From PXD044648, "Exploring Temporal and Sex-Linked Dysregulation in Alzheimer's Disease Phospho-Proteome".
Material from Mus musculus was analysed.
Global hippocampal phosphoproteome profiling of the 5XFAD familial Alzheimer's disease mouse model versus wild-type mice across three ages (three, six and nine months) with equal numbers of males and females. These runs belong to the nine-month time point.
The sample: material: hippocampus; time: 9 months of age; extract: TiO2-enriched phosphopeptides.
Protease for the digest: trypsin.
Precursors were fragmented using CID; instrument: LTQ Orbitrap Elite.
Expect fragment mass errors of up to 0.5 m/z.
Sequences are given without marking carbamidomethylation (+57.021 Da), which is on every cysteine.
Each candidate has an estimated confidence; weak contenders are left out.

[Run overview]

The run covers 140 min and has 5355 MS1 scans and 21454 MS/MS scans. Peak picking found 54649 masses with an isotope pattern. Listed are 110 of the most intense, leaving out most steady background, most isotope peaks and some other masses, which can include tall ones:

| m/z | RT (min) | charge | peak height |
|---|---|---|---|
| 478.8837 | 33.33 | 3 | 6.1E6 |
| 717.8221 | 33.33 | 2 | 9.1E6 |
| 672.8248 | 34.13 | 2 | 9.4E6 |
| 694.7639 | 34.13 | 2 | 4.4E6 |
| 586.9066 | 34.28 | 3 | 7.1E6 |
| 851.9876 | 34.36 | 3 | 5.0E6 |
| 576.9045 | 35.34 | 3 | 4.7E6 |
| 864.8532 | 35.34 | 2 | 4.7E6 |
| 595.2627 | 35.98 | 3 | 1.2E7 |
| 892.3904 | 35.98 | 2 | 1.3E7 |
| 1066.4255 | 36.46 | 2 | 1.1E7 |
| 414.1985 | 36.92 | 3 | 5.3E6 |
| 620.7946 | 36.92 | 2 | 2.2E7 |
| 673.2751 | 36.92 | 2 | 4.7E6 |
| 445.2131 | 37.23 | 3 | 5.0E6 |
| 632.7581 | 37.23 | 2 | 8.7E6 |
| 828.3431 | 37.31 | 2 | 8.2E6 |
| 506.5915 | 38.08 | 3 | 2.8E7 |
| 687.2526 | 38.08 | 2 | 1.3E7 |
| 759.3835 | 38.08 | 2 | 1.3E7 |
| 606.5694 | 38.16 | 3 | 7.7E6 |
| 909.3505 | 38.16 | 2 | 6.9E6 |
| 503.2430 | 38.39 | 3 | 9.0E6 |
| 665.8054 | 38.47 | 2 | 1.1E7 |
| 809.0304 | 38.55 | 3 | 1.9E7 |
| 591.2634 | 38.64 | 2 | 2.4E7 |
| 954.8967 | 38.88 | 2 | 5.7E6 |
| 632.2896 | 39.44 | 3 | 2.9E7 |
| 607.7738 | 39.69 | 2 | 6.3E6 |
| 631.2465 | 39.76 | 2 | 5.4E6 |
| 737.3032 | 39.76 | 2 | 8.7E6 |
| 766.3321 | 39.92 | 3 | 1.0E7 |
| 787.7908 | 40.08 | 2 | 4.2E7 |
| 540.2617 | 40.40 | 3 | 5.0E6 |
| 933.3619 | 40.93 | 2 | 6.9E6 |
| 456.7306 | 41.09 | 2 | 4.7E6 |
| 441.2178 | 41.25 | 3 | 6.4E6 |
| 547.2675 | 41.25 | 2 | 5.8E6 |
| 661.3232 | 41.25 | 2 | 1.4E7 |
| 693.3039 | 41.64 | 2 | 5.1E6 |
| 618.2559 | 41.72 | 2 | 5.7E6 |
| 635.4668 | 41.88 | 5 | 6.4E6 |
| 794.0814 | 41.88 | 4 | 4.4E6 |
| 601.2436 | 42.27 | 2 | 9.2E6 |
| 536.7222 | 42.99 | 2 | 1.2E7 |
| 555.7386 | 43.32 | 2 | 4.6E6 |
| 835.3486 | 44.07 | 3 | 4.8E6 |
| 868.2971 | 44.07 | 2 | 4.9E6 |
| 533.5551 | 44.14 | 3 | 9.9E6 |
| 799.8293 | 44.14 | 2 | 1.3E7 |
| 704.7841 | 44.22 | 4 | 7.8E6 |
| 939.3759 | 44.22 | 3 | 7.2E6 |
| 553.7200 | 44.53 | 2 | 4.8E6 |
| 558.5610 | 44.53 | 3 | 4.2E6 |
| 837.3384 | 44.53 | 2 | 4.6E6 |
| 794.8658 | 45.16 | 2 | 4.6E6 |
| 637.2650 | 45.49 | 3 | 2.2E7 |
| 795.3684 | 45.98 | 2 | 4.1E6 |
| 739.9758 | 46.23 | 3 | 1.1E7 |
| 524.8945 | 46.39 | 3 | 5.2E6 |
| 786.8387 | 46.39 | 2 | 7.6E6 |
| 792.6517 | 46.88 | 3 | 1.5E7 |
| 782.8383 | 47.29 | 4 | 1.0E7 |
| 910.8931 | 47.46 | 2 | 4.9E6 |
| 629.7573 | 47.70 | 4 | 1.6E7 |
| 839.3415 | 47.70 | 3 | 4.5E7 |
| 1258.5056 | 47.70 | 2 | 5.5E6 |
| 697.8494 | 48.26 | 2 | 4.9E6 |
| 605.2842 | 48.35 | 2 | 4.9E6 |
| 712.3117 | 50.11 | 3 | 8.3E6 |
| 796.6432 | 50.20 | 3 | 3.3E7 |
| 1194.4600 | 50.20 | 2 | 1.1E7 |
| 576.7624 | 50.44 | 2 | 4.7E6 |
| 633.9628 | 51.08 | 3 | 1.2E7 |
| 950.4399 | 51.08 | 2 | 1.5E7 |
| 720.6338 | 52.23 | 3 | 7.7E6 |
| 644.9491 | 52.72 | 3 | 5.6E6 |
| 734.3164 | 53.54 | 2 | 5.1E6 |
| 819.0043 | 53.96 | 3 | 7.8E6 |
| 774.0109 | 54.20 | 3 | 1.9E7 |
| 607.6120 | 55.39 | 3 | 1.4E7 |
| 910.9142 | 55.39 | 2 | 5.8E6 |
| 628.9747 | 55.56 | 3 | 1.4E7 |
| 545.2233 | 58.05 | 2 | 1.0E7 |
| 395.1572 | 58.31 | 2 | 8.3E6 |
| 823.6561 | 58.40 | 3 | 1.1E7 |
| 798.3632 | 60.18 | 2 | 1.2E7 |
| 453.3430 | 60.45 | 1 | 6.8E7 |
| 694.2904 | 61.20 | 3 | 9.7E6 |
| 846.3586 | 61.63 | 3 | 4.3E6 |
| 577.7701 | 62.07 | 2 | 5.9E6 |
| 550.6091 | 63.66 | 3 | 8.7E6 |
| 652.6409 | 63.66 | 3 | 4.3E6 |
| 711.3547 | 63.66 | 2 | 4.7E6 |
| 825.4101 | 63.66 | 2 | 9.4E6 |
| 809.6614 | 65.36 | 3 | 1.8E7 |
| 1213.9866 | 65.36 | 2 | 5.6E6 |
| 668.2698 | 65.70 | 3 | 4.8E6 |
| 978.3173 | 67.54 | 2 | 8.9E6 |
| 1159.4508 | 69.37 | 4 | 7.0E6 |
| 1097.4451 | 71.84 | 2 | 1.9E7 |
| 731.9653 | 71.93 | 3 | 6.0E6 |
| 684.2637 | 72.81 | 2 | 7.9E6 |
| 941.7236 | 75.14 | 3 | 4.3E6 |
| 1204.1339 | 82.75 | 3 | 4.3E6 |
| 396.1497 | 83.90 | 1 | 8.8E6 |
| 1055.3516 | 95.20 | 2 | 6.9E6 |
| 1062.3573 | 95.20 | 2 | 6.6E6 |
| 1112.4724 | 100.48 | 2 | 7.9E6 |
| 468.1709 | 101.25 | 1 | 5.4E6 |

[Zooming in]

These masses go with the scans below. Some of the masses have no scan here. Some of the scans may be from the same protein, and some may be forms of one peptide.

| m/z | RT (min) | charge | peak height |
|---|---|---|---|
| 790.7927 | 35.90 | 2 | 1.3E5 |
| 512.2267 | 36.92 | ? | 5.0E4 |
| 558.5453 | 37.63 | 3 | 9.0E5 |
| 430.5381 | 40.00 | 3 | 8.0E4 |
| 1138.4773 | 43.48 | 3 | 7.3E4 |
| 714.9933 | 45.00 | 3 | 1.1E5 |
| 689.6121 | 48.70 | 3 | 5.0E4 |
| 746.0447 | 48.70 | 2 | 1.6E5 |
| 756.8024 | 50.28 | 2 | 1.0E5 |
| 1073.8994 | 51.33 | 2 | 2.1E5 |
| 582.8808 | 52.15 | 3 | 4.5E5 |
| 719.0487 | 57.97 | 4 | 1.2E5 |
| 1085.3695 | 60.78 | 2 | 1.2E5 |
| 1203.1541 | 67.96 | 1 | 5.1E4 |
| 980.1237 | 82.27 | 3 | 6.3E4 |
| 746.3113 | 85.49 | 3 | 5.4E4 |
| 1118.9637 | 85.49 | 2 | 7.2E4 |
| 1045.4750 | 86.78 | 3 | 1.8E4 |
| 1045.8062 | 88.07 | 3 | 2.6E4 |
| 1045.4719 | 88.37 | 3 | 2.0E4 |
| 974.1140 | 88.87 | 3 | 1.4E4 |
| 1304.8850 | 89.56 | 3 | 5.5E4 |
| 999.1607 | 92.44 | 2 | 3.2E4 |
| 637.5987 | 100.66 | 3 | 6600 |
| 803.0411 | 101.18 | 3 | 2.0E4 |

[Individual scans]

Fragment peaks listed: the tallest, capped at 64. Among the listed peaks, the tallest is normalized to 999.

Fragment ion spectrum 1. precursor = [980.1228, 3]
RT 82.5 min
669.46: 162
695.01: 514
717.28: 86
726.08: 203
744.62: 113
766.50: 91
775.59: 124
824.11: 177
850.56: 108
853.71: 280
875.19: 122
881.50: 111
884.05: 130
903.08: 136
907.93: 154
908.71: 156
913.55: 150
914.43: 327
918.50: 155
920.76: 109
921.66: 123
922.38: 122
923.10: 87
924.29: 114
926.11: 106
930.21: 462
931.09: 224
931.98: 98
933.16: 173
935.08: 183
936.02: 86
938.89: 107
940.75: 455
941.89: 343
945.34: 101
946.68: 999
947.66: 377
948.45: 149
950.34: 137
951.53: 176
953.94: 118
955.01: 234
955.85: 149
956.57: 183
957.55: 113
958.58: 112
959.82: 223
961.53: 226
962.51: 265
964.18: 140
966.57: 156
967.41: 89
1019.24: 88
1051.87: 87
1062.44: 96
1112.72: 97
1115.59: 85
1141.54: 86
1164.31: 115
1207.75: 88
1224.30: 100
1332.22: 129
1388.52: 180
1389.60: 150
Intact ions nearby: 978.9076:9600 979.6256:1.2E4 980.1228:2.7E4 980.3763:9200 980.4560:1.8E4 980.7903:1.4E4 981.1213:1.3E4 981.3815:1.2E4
Fragment matches: y13 1388.52, y13(2+) 695.01, y14(2+) +V 744.62, y18(2+) 921.66, b15(2+) 775.59, b9-18 950.34, y13 iso1 1389.60
ID: QVS[Phospho]VTNDGSQLGALVPSECGDLSDPALK isolated at M+1
Confidence in the match: 0.20
Lower-ranked matches: QVSVT[Phospho]NDGSQLGALVPSECGDLSDPALK isolated at M+1 (0.10); none of these (0.70)
Too few site-determining ions to place the modification firmly.
Protein: IQ motif and SEC7 domain-containing protein 1 (Iqsec1, Q8R0S2), if the peptide is right

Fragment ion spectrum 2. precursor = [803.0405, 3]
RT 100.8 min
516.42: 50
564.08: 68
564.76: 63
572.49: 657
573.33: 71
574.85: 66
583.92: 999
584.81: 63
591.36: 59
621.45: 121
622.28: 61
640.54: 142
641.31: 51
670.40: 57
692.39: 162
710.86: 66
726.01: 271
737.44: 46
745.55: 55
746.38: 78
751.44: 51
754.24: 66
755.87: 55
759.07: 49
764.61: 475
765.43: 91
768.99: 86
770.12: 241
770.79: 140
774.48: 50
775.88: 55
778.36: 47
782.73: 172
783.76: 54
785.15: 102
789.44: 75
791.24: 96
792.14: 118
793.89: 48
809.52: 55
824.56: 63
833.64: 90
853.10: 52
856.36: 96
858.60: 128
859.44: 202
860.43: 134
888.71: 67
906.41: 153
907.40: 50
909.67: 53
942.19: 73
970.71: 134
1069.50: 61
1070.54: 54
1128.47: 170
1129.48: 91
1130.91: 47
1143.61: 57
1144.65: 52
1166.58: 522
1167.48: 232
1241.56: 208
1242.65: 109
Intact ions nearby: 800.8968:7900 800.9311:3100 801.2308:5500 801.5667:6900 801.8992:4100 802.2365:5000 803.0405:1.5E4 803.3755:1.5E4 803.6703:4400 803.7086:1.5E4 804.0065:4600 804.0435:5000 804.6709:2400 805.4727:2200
Fragment matches: y5 591.36, y6 +T 692.39, y8 +DV 906.41, y9 +Y 1069.50, y10 +P 1166.58, y10(2+) 583.92, y11(2+) +L 640.54, y13(2+) +GN 726.01, y14(2+) +L 782.73, y15(2+) +F 856.36, y17(2+) +TA 942.19, b10 1128.47, b10(2+) 564.76, b11 +L 1241.56, b11(2+) 621.45, b13(2+) +PY 751.44, b15(2+) +DV 858.60, b7-98 746.38, b8-98 859.44, b11-98 1143.61, b11-98(2+) 572.49, precursor-98(3+) 770.79, b8-98 iso1 860.43, y8 iso1 907.40, b10 iso1 1129.48, b11-98 iso1 1144.65, y10 iso1 1167.48, b11 iso1 1242.65
ID: S[Phospho]PPYTAFLGNLPYDVTEDSIK
Confidence in the match: 0.90
Lower-ranked matches: SPPYT[Phospho]AFLGNLPYDVTEDSIK (0.05)
Too few site-determining ions to place the modification firmly.
Protein: Eukaryotic translation initiation factor 4B (Eif4b, Q8BGD9)

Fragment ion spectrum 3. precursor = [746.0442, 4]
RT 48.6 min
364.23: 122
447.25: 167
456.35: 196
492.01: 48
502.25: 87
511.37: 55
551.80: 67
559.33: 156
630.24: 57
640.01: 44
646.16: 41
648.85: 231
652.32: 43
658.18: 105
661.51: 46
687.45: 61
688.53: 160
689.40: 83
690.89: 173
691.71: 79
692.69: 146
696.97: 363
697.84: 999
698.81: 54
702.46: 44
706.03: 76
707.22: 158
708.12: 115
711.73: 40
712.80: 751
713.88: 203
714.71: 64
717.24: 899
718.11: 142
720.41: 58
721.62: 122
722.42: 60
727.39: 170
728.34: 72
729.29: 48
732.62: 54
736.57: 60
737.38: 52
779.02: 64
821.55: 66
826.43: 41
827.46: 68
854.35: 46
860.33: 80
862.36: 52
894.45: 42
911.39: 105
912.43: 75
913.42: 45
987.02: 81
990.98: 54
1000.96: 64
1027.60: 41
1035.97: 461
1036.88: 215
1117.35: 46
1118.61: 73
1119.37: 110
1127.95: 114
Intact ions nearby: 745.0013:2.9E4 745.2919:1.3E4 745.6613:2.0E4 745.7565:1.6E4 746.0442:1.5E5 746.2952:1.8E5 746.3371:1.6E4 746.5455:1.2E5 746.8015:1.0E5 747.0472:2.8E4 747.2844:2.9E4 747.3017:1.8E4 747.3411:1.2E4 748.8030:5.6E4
Fragment matches: y4 502.25, y6 +PQ 727.39, y6(2+) 364.23, y8 +PS 911.39, y8(2+) 456.35, b6 646.16, b8 +SE 862.36, b18(2+) 1035.97, b20(2+) +PS 1127.95, b23(3+) +PQV 860.33, y8-17 894.45, b18-98(2+) 987.02, b18(3+) or b19-98(3+) 690.89, precursor-98(4+) 721.62, y6 iso1 728.34, y8 iso1 912.43
ID: SRDESASETS[Phospho]T[Phospho]PSEHS[Phospho]AAPSPQVEVR
Confidence in the match: 0.10
Lower-ranked matches: SRDESASETST[Phospho]PS[Phospho]EHS[Phospho]AAPSPQVEVR (0.10); SRDESASET[Phospho]ST[Phospho]PSEHS[Phospho]AAPSPQVEVR (0.05); SRDESASETS[Phospho]T[Phospho]PS[Phospho]EHSAAPSPQVEVR (0.05); none of these (0.70)
Too few site-determining ions to place the modification firmly.
Protein: Unconventional myosin-XVIIIa (Myo18a, Q9JMH9), if the peptide is right

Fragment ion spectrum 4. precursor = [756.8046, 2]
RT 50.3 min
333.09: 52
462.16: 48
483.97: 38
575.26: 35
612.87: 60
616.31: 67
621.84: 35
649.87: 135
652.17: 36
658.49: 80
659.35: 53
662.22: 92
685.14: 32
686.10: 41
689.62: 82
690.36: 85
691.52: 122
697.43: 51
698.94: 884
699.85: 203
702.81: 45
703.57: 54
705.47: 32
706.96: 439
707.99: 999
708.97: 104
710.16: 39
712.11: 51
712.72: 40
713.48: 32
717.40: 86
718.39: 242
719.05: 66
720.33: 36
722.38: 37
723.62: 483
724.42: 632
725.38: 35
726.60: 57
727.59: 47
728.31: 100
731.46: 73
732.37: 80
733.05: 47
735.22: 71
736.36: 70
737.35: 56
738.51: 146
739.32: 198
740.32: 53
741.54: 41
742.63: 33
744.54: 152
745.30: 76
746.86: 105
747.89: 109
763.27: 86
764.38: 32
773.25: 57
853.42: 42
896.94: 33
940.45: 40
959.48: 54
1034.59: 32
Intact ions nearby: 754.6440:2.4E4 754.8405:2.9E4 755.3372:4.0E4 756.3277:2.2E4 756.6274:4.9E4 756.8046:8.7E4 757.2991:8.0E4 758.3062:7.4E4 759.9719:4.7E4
Fragment matches: y3 +GTR 333.09, y4 +E 462.16, y5 +L 575.26, y6 +S 662.22, y7 +T 763.27, b7-98 652.17, precursor-98(2+) 707.99, precursor-18(2+) 747.89, y7 iso1 764.38
ID: TAS[Phospho]GSS[Phospho]VTSLEGTR
Confidence in the match: 0.50
Lower-ranked matches: TASGS[Phospho]S[Phospho]VTSLEGTR (0.15); T[Phospho]ASGSS[Phospho]VTSLEGTR (0.10); TAS[Phospho]GS[Phospho]SVTSLEGTR (0.10); none of these (0.15)
Too few site-determining ions to place the modification firmly.
Protein: Protein NDRG1 (Ndrg1, Q62433)

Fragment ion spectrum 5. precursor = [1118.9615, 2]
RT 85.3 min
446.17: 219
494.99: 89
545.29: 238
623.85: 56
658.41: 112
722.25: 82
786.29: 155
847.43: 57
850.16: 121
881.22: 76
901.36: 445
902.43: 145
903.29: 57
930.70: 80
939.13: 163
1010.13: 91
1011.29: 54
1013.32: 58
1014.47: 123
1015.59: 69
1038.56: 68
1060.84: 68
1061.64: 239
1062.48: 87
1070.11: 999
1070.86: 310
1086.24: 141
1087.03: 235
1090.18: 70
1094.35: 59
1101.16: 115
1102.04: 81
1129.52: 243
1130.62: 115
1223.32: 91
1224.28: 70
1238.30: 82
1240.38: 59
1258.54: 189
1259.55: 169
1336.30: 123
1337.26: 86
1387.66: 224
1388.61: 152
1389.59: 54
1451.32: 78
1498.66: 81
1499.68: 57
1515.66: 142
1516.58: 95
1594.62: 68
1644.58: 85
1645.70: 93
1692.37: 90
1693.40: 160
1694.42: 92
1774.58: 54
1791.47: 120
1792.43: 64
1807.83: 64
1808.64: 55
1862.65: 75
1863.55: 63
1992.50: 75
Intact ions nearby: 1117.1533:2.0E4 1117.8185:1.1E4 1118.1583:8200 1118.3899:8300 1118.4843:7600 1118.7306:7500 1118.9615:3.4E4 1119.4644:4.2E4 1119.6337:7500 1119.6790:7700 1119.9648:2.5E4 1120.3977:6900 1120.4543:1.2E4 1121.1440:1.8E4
Fragment matches: y4 446.17, y5 +V 545.29, y6 +I 658.41, y7 +Q 786.29, y8 +D 901.36, y9 +I 1014.47, y10 +D 1129.52, y11 +E 1258.54, y12 +E 1387.66, y13 +Q 1515.66, y14 +E 1644.58, y15 +Y 1807.83, b5 722.25, b6 +Q 850.16, b9 +EED 1223.32, b10 +I 1336.30, b11 +D 1451.32, b13 +QI 1692.37, b14 +V 1791.47, b15 +A 1862.65, y13-17 1498.66, y16-98(2+) 939.13, b4-98 494.99, b7-98 881.22, b8-98 1010.13, b8-18 1090.18, b10-98 1238.30, b13-98 1594.62, b14-17 1774.58, precursor-98(2+) 1070.11, y8 iso1 902.43, b8-98 iso1 1011.29, y9 iso1 1015.59, y10 iso1 1130.62, b9 iso1 1224.28, y11 iso1 1259.55, b10 iso1 1337.26, y12 iso1 1388.61, y13-17 iso1 1499.68, y13 iso1 1516.58, y14 iso1 1645.70, b14 iso1 1792.43, y15 iso1 1808.64, b15 iso1 1863.55
ID: M[Oxidation]DS[Phospho]YEQEEDIDQIVAEVK
Confidence in the match: 0.99
Protein: Amyloid-beta A4 precursor protein-binding family A member 1 (Apba1, B2RUJ5)

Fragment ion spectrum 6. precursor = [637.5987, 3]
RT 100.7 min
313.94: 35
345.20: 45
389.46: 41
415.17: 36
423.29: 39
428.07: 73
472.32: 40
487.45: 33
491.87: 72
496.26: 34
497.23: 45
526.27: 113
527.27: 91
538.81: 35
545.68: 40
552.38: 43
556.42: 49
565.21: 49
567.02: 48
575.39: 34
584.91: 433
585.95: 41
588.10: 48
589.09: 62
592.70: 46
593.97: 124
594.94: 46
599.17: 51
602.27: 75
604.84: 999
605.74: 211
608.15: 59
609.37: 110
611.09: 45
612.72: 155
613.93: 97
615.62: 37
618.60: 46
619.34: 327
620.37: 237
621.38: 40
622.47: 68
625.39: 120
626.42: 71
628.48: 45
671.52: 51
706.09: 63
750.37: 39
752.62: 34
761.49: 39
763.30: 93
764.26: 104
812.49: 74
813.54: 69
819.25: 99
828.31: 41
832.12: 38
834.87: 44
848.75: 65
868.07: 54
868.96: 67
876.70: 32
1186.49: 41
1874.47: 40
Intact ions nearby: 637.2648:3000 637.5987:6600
Fragment matches: no ion series assigned
ID: none found

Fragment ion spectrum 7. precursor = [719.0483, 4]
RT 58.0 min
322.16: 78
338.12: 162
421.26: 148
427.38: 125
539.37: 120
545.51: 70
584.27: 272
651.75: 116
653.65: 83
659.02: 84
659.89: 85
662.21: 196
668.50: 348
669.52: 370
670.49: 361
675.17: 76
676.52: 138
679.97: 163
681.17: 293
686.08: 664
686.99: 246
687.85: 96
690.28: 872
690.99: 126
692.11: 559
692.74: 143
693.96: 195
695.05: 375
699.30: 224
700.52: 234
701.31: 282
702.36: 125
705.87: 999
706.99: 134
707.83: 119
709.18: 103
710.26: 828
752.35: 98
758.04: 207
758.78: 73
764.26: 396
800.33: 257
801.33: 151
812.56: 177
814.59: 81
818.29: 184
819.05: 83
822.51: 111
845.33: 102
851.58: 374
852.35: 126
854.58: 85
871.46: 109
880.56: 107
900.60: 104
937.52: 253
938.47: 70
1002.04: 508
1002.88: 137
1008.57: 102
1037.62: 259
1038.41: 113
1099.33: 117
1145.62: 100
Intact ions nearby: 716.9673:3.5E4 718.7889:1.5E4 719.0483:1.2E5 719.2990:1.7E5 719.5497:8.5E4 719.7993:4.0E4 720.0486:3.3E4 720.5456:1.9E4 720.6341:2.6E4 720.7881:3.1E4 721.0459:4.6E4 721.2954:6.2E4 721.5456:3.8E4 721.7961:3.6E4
Fragment matches: y2 +FR 322.16, y3 +V 421.26, y4 +Y 584.27, y5 +D 699.30, y6 +T 800.33, y7 +A 871.46, y14(2+) 845.33, b13(2+) 693.96, b14(2+) +K 758.04, b15(2+) +E 822.51, b17(2+) +DD 937.52, b18(2+) +E 1002.04, b18(3+) 668.50, b19(2+) +A 1037.62, b19(3+) 692.11, b21(2+) +TD 1145.62, b21(3+) 764.26, b23(3+) +YV 851.58, b6-18 675.17, precursor-98(4+) 695.05, y6 iso1 801.33
ID: RS[Phospho]PQGSSESTSSDKEDDEATDYVFR
Confidence in the match: 0.30
Lower-ranked matches: RSPQGSSES[Phospho]TSSDKEDDEATDYVFR (0.30); RSPQGSSESTS[Phospho]SDKEDDEATDYVFR (0.15); RSPQGSSEST[Phospho]SSDKEDDEATDYVFR (0.10); none of these (0.15)
Too few site-determining ions to place the modification firmly.
Protein: Small G protein signaling modulator 1 (Sgsm1, Q8BPQ7), if the peptide is right

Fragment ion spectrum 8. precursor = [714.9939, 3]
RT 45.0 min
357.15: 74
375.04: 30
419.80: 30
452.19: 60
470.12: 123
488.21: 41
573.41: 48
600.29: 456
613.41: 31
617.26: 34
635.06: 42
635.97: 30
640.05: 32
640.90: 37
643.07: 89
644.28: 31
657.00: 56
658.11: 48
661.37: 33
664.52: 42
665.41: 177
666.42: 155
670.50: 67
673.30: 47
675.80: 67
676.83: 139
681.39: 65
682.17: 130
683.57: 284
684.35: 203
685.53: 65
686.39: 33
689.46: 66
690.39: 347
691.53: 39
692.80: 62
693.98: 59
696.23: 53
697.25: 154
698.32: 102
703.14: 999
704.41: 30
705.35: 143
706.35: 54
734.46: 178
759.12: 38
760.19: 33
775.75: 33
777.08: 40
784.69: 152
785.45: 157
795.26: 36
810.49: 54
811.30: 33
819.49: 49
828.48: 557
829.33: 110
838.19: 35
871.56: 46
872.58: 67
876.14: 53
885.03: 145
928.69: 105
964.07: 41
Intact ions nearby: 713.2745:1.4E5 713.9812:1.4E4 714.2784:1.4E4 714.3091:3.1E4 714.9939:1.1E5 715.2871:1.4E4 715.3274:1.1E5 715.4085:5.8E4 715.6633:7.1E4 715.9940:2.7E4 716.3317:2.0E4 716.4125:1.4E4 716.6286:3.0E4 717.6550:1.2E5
Fragment matches: y13(2+) 734.46, y14(2+) +T 784.69, y15(2+) +S 828.48, y16(2+) +L 885.03, y17(2+) +S 928.69, y18(2+) +A 964.07, y18(3+) 643.07, y19(3+) +T 676.83, b4 375.04, b5 +L 488.21, b4-18 357.15, b5-18 470.12
ID: DTASLSTTPSES[Phospho]PRAQATSR
Confidence in the match: 0.40
Lower-ranked matches: DTASLSTTPS[Phospho]ESPRAQATSR (0.20); DTASLSTTPSESPRAQATS[Phospho]R (0.20); DTASLSTTPSESPRAQAT[Phospho]SR (0.10); none of these (0.10)
Too few site-determining ions to place the modification firmly.
Protein: Gephyrin (Gphn, Q8BUV3)

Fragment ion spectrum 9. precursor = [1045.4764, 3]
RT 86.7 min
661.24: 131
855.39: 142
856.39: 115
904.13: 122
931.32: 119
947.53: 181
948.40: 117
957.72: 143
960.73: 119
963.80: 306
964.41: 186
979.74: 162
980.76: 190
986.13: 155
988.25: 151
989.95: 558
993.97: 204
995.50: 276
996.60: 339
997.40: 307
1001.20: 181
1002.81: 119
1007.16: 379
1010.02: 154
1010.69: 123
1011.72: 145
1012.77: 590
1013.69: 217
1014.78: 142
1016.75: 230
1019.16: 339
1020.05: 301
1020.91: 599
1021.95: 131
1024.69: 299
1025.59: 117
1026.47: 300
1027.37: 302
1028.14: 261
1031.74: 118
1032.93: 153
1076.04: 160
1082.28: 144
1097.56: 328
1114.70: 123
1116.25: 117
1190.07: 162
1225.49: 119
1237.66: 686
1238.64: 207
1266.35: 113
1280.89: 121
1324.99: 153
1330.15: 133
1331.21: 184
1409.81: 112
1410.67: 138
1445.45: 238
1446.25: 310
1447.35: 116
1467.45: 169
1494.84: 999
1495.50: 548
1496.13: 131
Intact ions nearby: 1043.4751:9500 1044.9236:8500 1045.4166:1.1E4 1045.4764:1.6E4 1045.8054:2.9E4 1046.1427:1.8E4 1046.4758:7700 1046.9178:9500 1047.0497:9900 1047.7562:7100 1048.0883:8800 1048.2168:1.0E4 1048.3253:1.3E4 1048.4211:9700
Fragment matches: y14 1467.45, y19(2+) 1019.16, y20(2+) +L 1076.04, y23(2+) +PPE 1237.66, y25(2+) +SS 1324.99, b6 661.24, b8 +PP 855.39, b10 +EL 1097.56, b26(2+) 1409.81, b28(2+) +AV 1494.84, precursor-98(3+) 1012.77
ID: IEPFSSPPELPDVMKPQDS[Phospho]GGSANEQAVQ
Confidence in the match: 0.50
Lower-ranked matches: IEPFSSPPELPDVMKPQDSGGS[Phospho]ANEQAVQ (0.40); none of these (0.10)
Too few site-determining ions to place the modification firmly.
Protein: Elongin-B (Elob, P62869)

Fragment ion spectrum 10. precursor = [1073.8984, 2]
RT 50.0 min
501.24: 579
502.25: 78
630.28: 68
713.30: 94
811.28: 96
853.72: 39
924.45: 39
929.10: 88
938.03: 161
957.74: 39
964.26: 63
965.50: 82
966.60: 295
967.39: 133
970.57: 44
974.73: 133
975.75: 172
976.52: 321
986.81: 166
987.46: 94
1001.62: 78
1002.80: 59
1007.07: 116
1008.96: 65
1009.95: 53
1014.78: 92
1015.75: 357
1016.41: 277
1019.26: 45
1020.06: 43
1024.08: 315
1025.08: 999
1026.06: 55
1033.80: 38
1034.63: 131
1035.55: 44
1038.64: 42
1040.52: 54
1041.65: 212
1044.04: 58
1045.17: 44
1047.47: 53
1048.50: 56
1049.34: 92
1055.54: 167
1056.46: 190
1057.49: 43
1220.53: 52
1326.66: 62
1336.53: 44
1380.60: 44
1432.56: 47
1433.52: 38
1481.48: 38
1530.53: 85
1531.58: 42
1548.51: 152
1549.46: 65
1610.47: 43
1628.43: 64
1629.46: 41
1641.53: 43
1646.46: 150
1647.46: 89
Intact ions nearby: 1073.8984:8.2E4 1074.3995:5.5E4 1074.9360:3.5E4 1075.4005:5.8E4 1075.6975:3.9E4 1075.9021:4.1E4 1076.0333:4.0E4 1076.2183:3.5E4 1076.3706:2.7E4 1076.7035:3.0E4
Fragment matches: y4 501.24, y5 +E 630.28, y6 +T[Phospho] 811.28, y7 +I 924.45, y11 1380.60, y12 +T 1481.48, y13 +C 1641.53, y16(2+) +PAY 986.81, b12 1336.53, b14 +T[Phospho]E 1646.46, y6-98 713.30, y16-98(2+) 938.03, b14-98 1548.51, b14-18 1628.43, precursor-98(2+) 1025.08, y4 iso1 502.25, b14-98 iso1 1549.46, b14-18 iso1 1629.46, b14 iso1 1647.46
ID: SSPAYCTS[Phospho]SSDIT[Phospho]EPEQK
Confidence in the match: 0.35
Lower-ranked matches: SSPAYCTSS[Phospho]SDIT[Phospho]EPEQK (0.30); SSPAYCTSSS[Phospho]DIT[Phospho]EPEQK (0.25)
Too few site-determining ions to place the modification firmly.
Protein: Ras/Rap GTPase-activating protein SynGAP (Syngap1, F6SEU4)

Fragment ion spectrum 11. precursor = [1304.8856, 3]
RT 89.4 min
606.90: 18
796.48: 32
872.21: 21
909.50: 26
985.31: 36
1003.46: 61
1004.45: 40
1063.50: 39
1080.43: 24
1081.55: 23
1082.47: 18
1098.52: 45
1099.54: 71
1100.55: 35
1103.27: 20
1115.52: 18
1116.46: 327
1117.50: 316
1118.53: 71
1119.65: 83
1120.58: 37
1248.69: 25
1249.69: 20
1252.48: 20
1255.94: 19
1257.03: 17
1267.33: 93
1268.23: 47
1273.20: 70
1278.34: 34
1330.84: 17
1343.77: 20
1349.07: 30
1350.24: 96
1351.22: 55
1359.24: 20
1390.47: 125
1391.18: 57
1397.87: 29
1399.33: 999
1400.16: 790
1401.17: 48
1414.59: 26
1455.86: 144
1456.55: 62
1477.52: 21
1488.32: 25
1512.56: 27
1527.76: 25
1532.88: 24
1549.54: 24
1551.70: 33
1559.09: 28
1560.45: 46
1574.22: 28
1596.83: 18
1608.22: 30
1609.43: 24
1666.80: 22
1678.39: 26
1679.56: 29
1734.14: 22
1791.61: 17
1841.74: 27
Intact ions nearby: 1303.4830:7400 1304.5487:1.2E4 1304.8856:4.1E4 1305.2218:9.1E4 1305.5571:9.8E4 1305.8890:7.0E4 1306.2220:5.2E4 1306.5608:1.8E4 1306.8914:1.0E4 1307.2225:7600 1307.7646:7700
Fragment matches: y8 796.48, y9 +L 909.50, y11 +PL 1119.65, y12 +E 1248.69, y23(2+) 1267.33, y25(2+) +PS[Phospho] 1399.33, y26(2+) +I 1455.86, y29(2+) +SSM 1608.22, b10 1003.46, b11 +I 1116.46, y25-98(2+) 1350.24, y31-98(2+) 1666.80, b11-18 1098.52, b11-17 1099.54, y25-18(2+) or y25-17(2+) 1390.47, b11-17 iso1 1100.55, y11 iso1 1120.58, y12 iso1 1249.69
ID: LPQSGSQSSMIPS[Phospho]PPEDDEEEDNDEPLLSGFGDVSK
Confidence in the match: 0.90
Protein: Rab GTPase-activating protein 1 (Rabgap1, A2AWA9)

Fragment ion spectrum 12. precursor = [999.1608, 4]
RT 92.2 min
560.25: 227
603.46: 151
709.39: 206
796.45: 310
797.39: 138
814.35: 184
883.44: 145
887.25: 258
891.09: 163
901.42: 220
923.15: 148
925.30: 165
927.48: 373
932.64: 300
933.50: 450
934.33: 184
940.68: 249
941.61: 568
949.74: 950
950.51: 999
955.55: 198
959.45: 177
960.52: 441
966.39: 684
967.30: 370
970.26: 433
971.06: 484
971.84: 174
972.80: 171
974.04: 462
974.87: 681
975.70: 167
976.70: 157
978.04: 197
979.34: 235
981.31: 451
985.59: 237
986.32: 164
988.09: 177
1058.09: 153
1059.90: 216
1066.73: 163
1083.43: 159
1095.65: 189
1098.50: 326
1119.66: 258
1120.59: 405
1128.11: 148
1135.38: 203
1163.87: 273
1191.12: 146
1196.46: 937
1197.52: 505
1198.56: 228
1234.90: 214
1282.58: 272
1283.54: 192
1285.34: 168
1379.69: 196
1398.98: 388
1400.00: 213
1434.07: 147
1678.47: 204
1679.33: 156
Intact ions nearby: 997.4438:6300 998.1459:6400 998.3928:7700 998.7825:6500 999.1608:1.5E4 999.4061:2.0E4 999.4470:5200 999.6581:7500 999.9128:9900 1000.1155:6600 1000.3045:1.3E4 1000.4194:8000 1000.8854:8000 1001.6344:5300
Fragment matches: y7 709.39, y8 +S 796.45, y11 +PLL 1119.66, y25(2+) 1398.98, b10 1083.43, b11 +I 1196.46, b10-98 985.59, b11-98 1098.50, precursor-98(4+) 974.87, y8 iso1 797.39, b11 iso1 1197.52
ID: LPQSGS[Phospho]QSSMIPS[Phospho]PPEDDEEEDNDEPLLSGFGDVSK isolated at M+1
Confidence in the match: 0.15
Lower-ranked matches: LPQS[Phospho]GSQSSMIPS[Phospho]PPEDDEEEDNDEPLLSGFGDVSK isolated at M+1 (0.15); LPQSGSQS[Phospho]SMIPS[Phospho]PPEDDEEEDNDEPLLSGFGDVSK isolated at M+1 (0.10); LPQSGSQSS[Phospho]MIPS[Phospho]PPEDDEEEDNDEPLLSGFGDVSK isolated at M+1 (0.05); none of these (0.55)
Too few site-determining ions to place the modification firmly.
Protein: Rab GTPase-activating protein 1 (Rabgap1, A2AWA9), if the peptide is right

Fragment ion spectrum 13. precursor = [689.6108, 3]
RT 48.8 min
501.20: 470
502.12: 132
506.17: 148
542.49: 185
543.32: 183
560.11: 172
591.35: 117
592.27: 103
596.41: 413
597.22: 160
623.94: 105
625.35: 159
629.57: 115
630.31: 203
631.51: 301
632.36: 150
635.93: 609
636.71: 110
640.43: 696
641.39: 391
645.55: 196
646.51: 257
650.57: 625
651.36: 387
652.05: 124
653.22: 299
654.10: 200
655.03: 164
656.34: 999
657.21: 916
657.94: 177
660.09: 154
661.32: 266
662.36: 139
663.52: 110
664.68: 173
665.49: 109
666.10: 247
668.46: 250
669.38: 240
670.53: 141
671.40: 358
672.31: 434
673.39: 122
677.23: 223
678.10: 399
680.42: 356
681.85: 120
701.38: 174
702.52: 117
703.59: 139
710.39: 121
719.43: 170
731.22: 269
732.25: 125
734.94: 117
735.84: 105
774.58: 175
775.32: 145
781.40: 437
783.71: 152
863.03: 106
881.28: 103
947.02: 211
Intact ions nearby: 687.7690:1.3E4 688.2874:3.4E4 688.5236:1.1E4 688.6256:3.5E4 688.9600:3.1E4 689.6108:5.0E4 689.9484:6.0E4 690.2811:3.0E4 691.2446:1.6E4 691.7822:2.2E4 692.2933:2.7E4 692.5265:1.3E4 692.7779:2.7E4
Fragment matches: y4 501.20, y5 +E 630.31, y6 +T 731.22, y11(2+) 650.57, y12(2+) +T 701.38, y13(2+) +C 781.40, y14(2+) +Y 863.03, y16(2+) +PA 947.02, b5 506.17, b6 +C 666.10, b13(2+) 719.43, b14-98(2+) 734.94, b14(2+) or b15-98(2+) 783.71, y4 iso1 502.12, y6 iso1 732.25
ID: SSPAYCTS[Phospho]SSDITEPEQK
Confidence in the match: 0.35
Lower-ranked matches: SSPAYCTSS[Phospho]SDITEPEQK (0.20); SSPAYCTSSS[Phospho]DITEPEQK (0.15); SSPAYCT[Phospho]SSSDITEPEQK (0.15)
Too few site-determining ions to place the modification firmly.
Protein: Ras/Rap GTPase-activating protein SynGAP (Syngap1, F6SEU4)

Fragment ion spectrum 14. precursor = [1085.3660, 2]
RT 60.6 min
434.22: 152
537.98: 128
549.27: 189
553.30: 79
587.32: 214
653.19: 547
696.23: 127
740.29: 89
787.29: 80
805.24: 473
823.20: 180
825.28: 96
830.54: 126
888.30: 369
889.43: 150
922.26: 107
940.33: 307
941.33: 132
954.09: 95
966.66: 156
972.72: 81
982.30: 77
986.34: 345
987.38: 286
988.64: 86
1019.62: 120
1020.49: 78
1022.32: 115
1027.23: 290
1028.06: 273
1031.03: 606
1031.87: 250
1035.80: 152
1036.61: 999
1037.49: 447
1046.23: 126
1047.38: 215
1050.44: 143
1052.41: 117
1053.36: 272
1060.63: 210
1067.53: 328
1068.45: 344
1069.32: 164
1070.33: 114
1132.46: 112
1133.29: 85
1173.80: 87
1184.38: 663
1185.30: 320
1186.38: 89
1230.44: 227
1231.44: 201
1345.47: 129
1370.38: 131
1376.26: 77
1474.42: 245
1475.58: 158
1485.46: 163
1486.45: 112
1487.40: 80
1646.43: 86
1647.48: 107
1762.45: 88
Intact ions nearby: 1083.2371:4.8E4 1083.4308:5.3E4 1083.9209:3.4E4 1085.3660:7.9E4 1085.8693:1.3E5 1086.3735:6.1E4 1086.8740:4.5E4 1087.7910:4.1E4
Fragment matches: y6 696.23, y7 +E 825.28, y8 +D 940.33, y9 +E 1069.32, y10 +D 1184.38, y12 +GE 1370.38, y13 +D 1485.46, b9 986.34, b11 +DE 1230.44, b12 +D 1345.47, b13 +E 1474.42, b15 +GD 1646.43, y8-18 922.26, b6-98 587.32, b9-98 888.30, b11-98 1132.46, precursor-98(2+) 1036.61, b9-98 iso1 889.43, y8 iso1 941.33, y9 iso1 1070.33, b11-98 iso1 1133.29, y10 iso1 1185.30, b11 iso1 1231.44, b13 iso1 1475.58, y13 iso1 1486.45, b15 iso1 1647.48
ID: YAALS[Phospho]VDGEDEDEGDDCTE
Confidence in the match: 0.90
Protein: Eukaryotic translation initiation factor 4B (Eif4b, Q8BGD9)

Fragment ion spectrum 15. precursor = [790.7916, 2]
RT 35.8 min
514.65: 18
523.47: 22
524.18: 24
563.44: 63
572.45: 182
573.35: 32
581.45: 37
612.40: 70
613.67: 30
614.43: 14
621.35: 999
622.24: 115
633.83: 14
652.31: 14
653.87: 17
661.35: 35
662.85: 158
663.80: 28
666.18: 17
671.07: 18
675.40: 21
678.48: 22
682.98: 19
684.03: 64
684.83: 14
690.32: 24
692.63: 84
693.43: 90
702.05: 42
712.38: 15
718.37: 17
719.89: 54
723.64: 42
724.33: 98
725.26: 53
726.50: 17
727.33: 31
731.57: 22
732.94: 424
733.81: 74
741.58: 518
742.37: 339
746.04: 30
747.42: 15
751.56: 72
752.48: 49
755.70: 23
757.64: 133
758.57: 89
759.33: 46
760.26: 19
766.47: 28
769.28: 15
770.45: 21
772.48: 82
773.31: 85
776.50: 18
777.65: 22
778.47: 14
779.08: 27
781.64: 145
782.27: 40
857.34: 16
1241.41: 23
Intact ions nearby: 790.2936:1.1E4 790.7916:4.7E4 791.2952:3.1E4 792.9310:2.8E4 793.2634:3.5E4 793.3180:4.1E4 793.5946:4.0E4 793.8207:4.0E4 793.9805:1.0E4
Fragment matches: no ion series assigned
ID: unassigned

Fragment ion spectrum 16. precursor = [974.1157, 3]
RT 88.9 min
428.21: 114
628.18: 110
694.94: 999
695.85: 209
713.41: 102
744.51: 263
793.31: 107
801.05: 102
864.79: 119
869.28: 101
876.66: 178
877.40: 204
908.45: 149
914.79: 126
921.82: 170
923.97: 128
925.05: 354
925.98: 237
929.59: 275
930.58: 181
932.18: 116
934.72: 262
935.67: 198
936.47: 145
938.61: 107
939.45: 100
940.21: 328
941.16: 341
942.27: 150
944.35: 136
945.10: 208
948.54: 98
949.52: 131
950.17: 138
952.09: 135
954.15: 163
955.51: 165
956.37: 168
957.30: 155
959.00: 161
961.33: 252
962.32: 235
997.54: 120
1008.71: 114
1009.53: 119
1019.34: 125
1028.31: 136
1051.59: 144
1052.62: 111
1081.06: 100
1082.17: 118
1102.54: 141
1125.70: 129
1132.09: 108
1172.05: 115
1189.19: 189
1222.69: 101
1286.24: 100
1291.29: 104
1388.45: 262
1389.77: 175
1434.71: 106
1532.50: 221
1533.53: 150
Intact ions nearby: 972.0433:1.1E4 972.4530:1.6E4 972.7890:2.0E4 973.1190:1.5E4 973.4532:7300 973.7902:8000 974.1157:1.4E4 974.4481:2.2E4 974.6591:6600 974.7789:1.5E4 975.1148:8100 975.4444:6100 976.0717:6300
Fragment matches: y4 428.21, y13 1388.45, y13(2+) 694.94, y14(2+) +V 744.51, y15(2+) +L 801.05, y17(2+) +GA 864.79, y18(2+) +L 921.82, b15 1532.50, b13-98 1222.69, b15-98 1434.71, precursor-98(3+) 941.16, b15 iso1 1533.53
ID: [Gln->pyro-Glu]-QVSVTNDGS[Phospho]QLGALVPSECGDLSDPALK
Confidence in the match: 0.30
Lower-ranked matches: [Gln->pyro-Glu]-QVS[Phospho]VTNDGSQLGALVPSECGDLSDPALK (0.30); [Gln->pyro-Glu]-QVSVT[Phospho]NDGSQLGALVPSECGDLSDPALK (0.25)
Too few site-determining ions to place the modification firmly.
Protein: IQ motif and SEC7 domain-containing protein 1 (Iqsec1, Q8R0S2)

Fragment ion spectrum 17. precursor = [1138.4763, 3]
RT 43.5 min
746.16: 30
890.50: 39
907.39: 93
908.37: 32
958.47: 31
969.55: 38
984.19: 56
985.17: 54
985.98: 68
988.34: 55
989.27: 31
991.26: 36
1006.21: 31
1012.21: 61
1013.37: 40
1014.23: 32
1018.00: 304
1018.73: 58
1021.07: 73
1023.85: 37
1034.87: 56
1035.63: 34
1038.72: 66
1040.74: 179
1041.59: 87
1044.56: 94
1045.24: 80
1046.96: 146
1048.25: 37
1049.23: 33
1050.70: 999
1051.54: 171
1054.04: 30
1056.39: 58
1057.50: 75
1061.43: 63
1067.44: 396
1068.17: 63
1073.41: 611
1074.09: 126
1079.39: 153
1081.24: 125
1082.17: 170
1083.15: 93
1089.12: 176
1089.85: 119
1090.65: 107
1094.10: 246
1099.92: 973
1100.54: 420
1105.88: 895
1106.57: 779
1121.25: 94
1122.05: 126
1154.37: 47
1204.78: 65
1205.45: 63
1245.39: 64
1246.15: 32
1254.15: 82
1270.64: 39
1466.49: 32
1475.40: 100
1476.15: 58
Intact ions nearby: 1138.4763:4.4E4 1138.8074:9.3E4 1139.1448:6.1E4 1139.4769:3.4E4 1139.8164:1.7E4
Fragment matches: no ion series assigned
ID: no reliable match

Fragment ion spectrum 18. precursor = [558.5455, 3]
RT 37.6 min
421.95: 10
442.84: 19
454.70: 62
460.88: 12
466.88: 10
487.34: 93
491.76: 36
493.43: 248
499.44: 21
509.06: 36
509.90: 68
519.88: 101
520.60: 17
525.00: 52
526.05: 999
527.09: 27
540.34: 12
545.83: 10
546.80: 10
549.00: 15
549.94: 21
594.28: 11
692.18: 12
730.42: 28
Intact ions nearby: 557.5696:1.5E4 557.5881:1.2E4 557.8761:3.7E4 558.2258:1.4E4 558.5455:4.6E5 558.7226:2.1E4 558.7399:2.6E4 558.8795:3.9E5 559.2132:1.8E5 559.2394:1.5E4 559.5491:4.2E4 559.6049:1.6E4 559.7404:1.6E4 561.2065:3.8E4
Fragment matches: no ion series assigned
ID: no peptide assigned

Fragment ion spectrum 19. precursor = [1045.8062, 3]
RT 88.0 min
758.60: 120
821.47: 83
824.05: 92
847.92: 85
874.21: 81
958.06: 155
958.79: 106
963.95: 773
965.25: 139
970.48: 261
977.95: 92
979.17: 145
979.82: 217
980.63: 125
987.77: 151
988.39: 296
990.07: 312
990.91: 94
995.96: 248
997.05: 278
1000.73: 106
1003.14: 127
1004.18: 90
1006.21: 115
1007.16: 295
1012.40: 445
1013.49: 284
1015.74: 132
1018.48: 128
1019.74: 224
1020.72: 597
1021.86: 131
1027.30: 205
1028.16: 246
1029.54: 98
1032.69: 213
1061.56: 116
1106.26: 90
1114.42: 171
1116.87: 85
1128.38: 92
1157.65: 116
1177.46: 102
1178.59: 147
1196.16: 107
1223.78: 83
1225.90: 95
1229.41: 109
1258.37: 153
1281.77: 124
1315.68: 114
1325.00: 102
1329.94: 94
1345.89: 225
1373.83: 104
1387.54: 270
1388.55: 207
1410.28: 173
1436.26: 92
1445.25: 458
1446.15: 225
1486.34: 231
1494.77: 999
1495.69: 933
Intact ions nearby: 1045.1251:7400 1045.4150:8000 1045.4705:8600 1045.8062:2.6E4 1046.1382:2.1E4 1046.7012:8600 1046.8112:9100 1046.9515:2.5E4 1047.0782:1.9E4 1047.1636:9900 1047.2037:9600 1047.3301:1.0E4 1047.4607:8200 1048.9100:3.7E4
Fragment matches: y14 1387.54, y15(2+) +K 758.60, y16(2+) +M 824.05, b10 1177.46, b25(2+) 1345.89, b27(2+) +QA 1445.25, b28(2+) +V 1494.77, b16-98(2+) or b15(2+) 874.21, y14 iso1 1388.55
ID: IEPFSS[Phospho]PPELPDVMKPQDSGGSANEQAVQ isolated at M+1
Confidence in the match: 0.50
Lower-ranked matches: IEPFS[Phospho]SPPELPDVMKPQDSGGSANEQAVQ isolated at M+1 (0.15); none of these (0.35)
Too few site-determining ions to place the modification firmly.
Protein: Elongin-B (Elob, P62869), if the peptide is right

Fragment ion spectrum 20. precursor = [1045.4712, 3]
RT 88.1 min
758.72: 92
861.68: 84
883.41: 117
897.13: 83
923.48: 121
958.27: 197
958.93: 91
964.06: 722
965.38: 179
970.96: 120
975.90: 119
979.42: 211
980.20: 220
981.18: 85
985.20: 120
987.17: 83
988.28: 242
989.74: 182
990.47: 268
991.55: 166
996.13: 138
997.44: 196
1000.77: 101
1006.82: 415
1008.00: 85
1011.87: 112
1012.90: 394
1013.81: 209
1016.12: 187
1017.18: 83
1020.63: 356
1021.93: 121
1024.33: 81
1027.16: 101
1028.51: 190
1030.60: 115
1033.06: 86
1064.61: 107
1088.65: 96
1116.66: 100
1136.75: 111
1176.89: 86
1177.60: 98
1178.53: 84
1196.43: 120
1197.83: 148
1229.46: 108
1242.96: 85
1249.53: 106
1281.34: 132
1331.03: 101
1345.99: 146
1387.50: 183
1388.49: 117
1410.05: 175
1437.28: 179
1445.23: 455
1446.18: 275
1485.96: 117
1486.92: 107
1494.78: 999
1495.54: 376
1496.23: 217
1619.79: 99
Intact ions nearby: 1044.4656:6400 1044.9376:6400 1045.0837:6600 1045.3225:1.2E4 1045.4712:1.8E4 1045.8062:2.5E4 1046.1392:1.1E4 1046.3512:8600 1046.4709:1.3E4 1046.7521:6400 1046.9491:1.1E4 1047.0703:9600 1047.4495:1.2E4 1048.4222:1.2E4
Fragment matches: y14 1387.50, y15(2+) +K 758.72, y19(2+) 979.42, y23(2+) 1197.83, b9 1064.61, b10 +L 1177.60, b14 1619.79, b17(2+) +KPQ 987.17, b20(2+) +DSG 1116.66, b25(2+) 1345.99, b27(2+) +QA 1445.23, b28(2+) +V 1494.78, y24(2+) or b24(2+) 1281.34, precursor-98(3+) 1012.90, b10 iso1 1178.53, y14 iso1 1388.49
ID: IEPFSS[Phospho]PPELPDVMKPQDSGGSANEQAVQ
Confidence in the match: 0.65
Lower-ranked matches: IEPFS[Phospho]SPPELPDVMKPQDSGGSANEQAVQ (0.35)
Too few site-determining ions to place the modification firmly.
Protein: Elongin-B (Elob, P62869)

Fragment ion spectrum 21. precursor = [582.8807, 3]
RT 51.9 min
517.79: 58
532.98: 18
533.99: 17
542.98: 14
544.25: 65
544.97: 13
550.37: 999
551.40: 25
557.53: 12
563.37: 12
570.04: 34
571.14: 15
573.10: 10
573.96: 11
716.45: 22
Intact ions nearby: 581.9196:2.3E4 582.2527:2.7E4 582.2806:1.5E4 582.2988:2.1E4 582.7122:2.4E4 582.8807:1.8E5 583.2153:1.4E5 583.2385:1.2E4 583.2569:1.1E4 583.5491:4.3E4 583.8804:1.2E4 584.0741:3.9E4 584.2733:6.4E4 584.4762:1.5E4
Fragment matches: b12-98(2+) 716.45, precursor-98(3+) 550.37
ID: FSHS[Phospho]YLS[Phospho]DSDTEAK
Confidence in the match: 0.10
Lower-ranked matches: FSHS[Phospho]YLSDS[Phospho]DTEAK (0.10); FS[Phospho]HSYLS[Phospho]DSDTEAK (0.05); FSHSYLS[Phospho]DS[Phospho]DTEAK (0.05); none of these (0.70)
Too few site-determining ions to place the modification firmly.
Protein: Unconventional myosin-XVIIIa (Myo18a, Q9JMH9), if the peptide is right

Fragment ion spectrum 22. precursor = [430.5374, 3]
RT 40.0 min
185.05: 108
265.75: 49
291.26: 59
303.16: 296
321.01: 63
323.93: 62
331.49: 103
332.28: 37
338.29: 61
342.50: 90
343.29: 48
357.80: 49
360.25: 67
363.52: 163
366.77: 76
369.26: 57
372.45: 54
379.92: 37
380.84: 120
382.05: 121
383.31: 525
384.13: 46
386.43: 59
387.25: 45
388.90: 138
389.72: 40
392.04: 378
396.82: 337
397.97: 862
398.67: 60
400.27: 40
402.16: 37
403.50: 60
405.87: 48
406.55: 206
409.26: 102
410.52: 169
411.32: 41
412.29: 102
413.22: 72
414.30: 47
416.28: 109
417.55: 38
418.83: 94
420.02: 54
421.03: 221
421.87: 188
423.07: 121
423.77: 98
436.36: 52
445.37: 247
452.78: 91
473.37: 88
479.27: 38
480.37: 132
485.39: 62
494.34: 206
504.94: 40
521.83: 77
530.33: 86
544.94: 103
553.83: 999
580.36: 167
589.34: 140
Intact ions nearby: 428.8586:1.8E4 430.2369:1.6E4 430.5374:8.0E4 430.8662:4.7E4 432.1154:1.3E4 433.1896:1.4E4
Fragment matches: y3 +GAR 303.16, y4 +L 416.28, y5 +G 473.37, y6 +G 530.33, y12(3+) 396.82, b3 +TVH 338.29, b7(2+) 380.84, b8(2+) +G 409.26, b10(2+) +GL 494.34, b8-98(2+) 360.25, b9-98(2+) 388.90, b10-98(2+) 445.37, precursor-98(3+) 397.97
ID: TVHTS[Phospho]PGGGLGAR
Confidence in the match: 0.80
Lower-ranked matches: TVHT[Phospho]SPGGGLGAR (0.15)
Too few site-determining ions to place the modification firmly.
Protein: Phospholipid phosphatase-related protein type 4 (Plppr4, Q7TME0)

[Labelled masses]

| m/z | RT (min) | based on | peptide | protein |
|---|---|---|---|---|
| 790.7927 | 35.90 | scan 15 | unassigned | - |
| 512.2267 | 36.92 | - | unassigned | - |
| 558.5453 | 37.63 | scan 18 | unassigned | - |
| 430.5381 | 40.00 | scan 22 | TVHTS[Phospho]PGGGLGAR (site uncertain) | Plppr4 |
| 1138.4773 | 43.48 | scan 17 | unassigned | - |
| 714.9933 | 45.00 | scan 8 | DTASLSTTPSES[Phospho]PRAQATSR (site uncertain) | Gphn |
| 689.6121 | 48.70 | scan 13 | SSPAYCTS[Phospho]SSDITEPEQK (site uncertain) | Syngap1 |
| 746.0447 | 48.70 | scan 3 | SRDESASETS[Phospho]T[Phospho]PSEHS[Phospho]AAPSPQVEVR (only a guess) | Myo18a, if the peptide is right |
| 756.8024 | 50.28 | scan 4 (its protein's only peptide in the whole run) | TAS[Phospho]GSS[Phospho]VTSLEGTR (site uncertain) | Ndrg1 (rests on one peptide) |
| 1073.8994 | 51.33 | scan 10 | SSPAYCTS[Phospho]SSDIT[Phospho]EPEQK (site uncertain) | Syngap1 |
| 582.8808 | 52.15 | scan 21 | FSHS[Phospho]YLS[Phospho]DSDTEAK (only a guess) | Myo18a, if the peptide is right |
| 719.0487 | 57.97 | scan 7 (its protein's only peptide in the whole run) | RS[Phospho]PQGSSESTSSDKEDDEATDYVFR (only a guess) | Sgsm1, if the peptide is right (rests on one peptide) |
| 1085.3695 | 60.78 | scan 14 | YAALS[Phospho]VDGEDEDEGDDCTE | Eif4b |
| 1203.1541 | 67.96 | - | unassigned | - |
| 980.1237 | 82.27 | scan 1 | QVS[Phospho]VTNDGSQLGALVPSECGDLSDPALK isolated at M+1 (only a guess) | Iqsec1, if the peptide is right |
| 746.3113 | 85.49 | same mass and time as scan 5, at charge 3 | M[Oxidation]DS[Phospho]YEQEEDIDQIVAEVK | Apba1 |
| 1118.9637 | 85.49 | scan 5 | M[Oxidation]DS[Phospho]YEQEEDIDQIVAEVK | Apba1 |
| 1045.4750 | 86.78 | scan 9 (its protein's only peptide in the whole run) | IEPFSSPPELPDVMKPQDS[Phospho]GGSANEQAVQ (site uncertain) | Elob (rests on one peptide) |
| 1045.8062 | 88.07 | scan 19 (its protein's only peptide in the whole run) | IEPFSS[Phospho]PPELPDVMKPQDSGGSANEQAVQ isolated at M+1 (only a guess) | Elob, if the peptide is right (rests on one peptide) |
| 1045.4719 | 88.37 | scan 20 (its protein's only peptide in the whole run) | IEPFSS[Phospho]PPELPDVMKPQDSGGSANEQAVQ (site uncertain) | Elob (rests on one peptide) |
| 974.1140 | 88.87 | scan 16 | [Gln->pyro-Glu]-QVSVTNDGS[Phospho]QLGALVPSECGDLSDPALK (site uncertain) | Iqsec1 |
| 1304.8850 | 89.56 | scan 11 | LPQSGSQSSMIPS[Phospho]PPEDDEEEDNDEPLLSGFGDVSK | Rabgap1 |
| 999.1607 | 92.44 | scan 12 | LPQSGS[Phospho]QSSMIPS[Phospho]PPEDDEEEDNDEPLLSGFGDVSK isolated at M+1 (only a guess) | Rabgap1, if the peptide is right |
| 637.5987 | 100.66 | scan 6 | unassigned | - |
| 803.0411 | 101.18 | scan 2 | S[Phospho]PPYTAFLGNLPYDVTEDSIK (site uncertain) | Eif4b |

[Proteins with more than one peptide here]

- Scans 2 and 14: 2 peptides of Eukaryotic translation initiation factor 4B (Eif4b, Q8BGD9). These scans cover residues 93-113 and 593-611 of its 611 residues.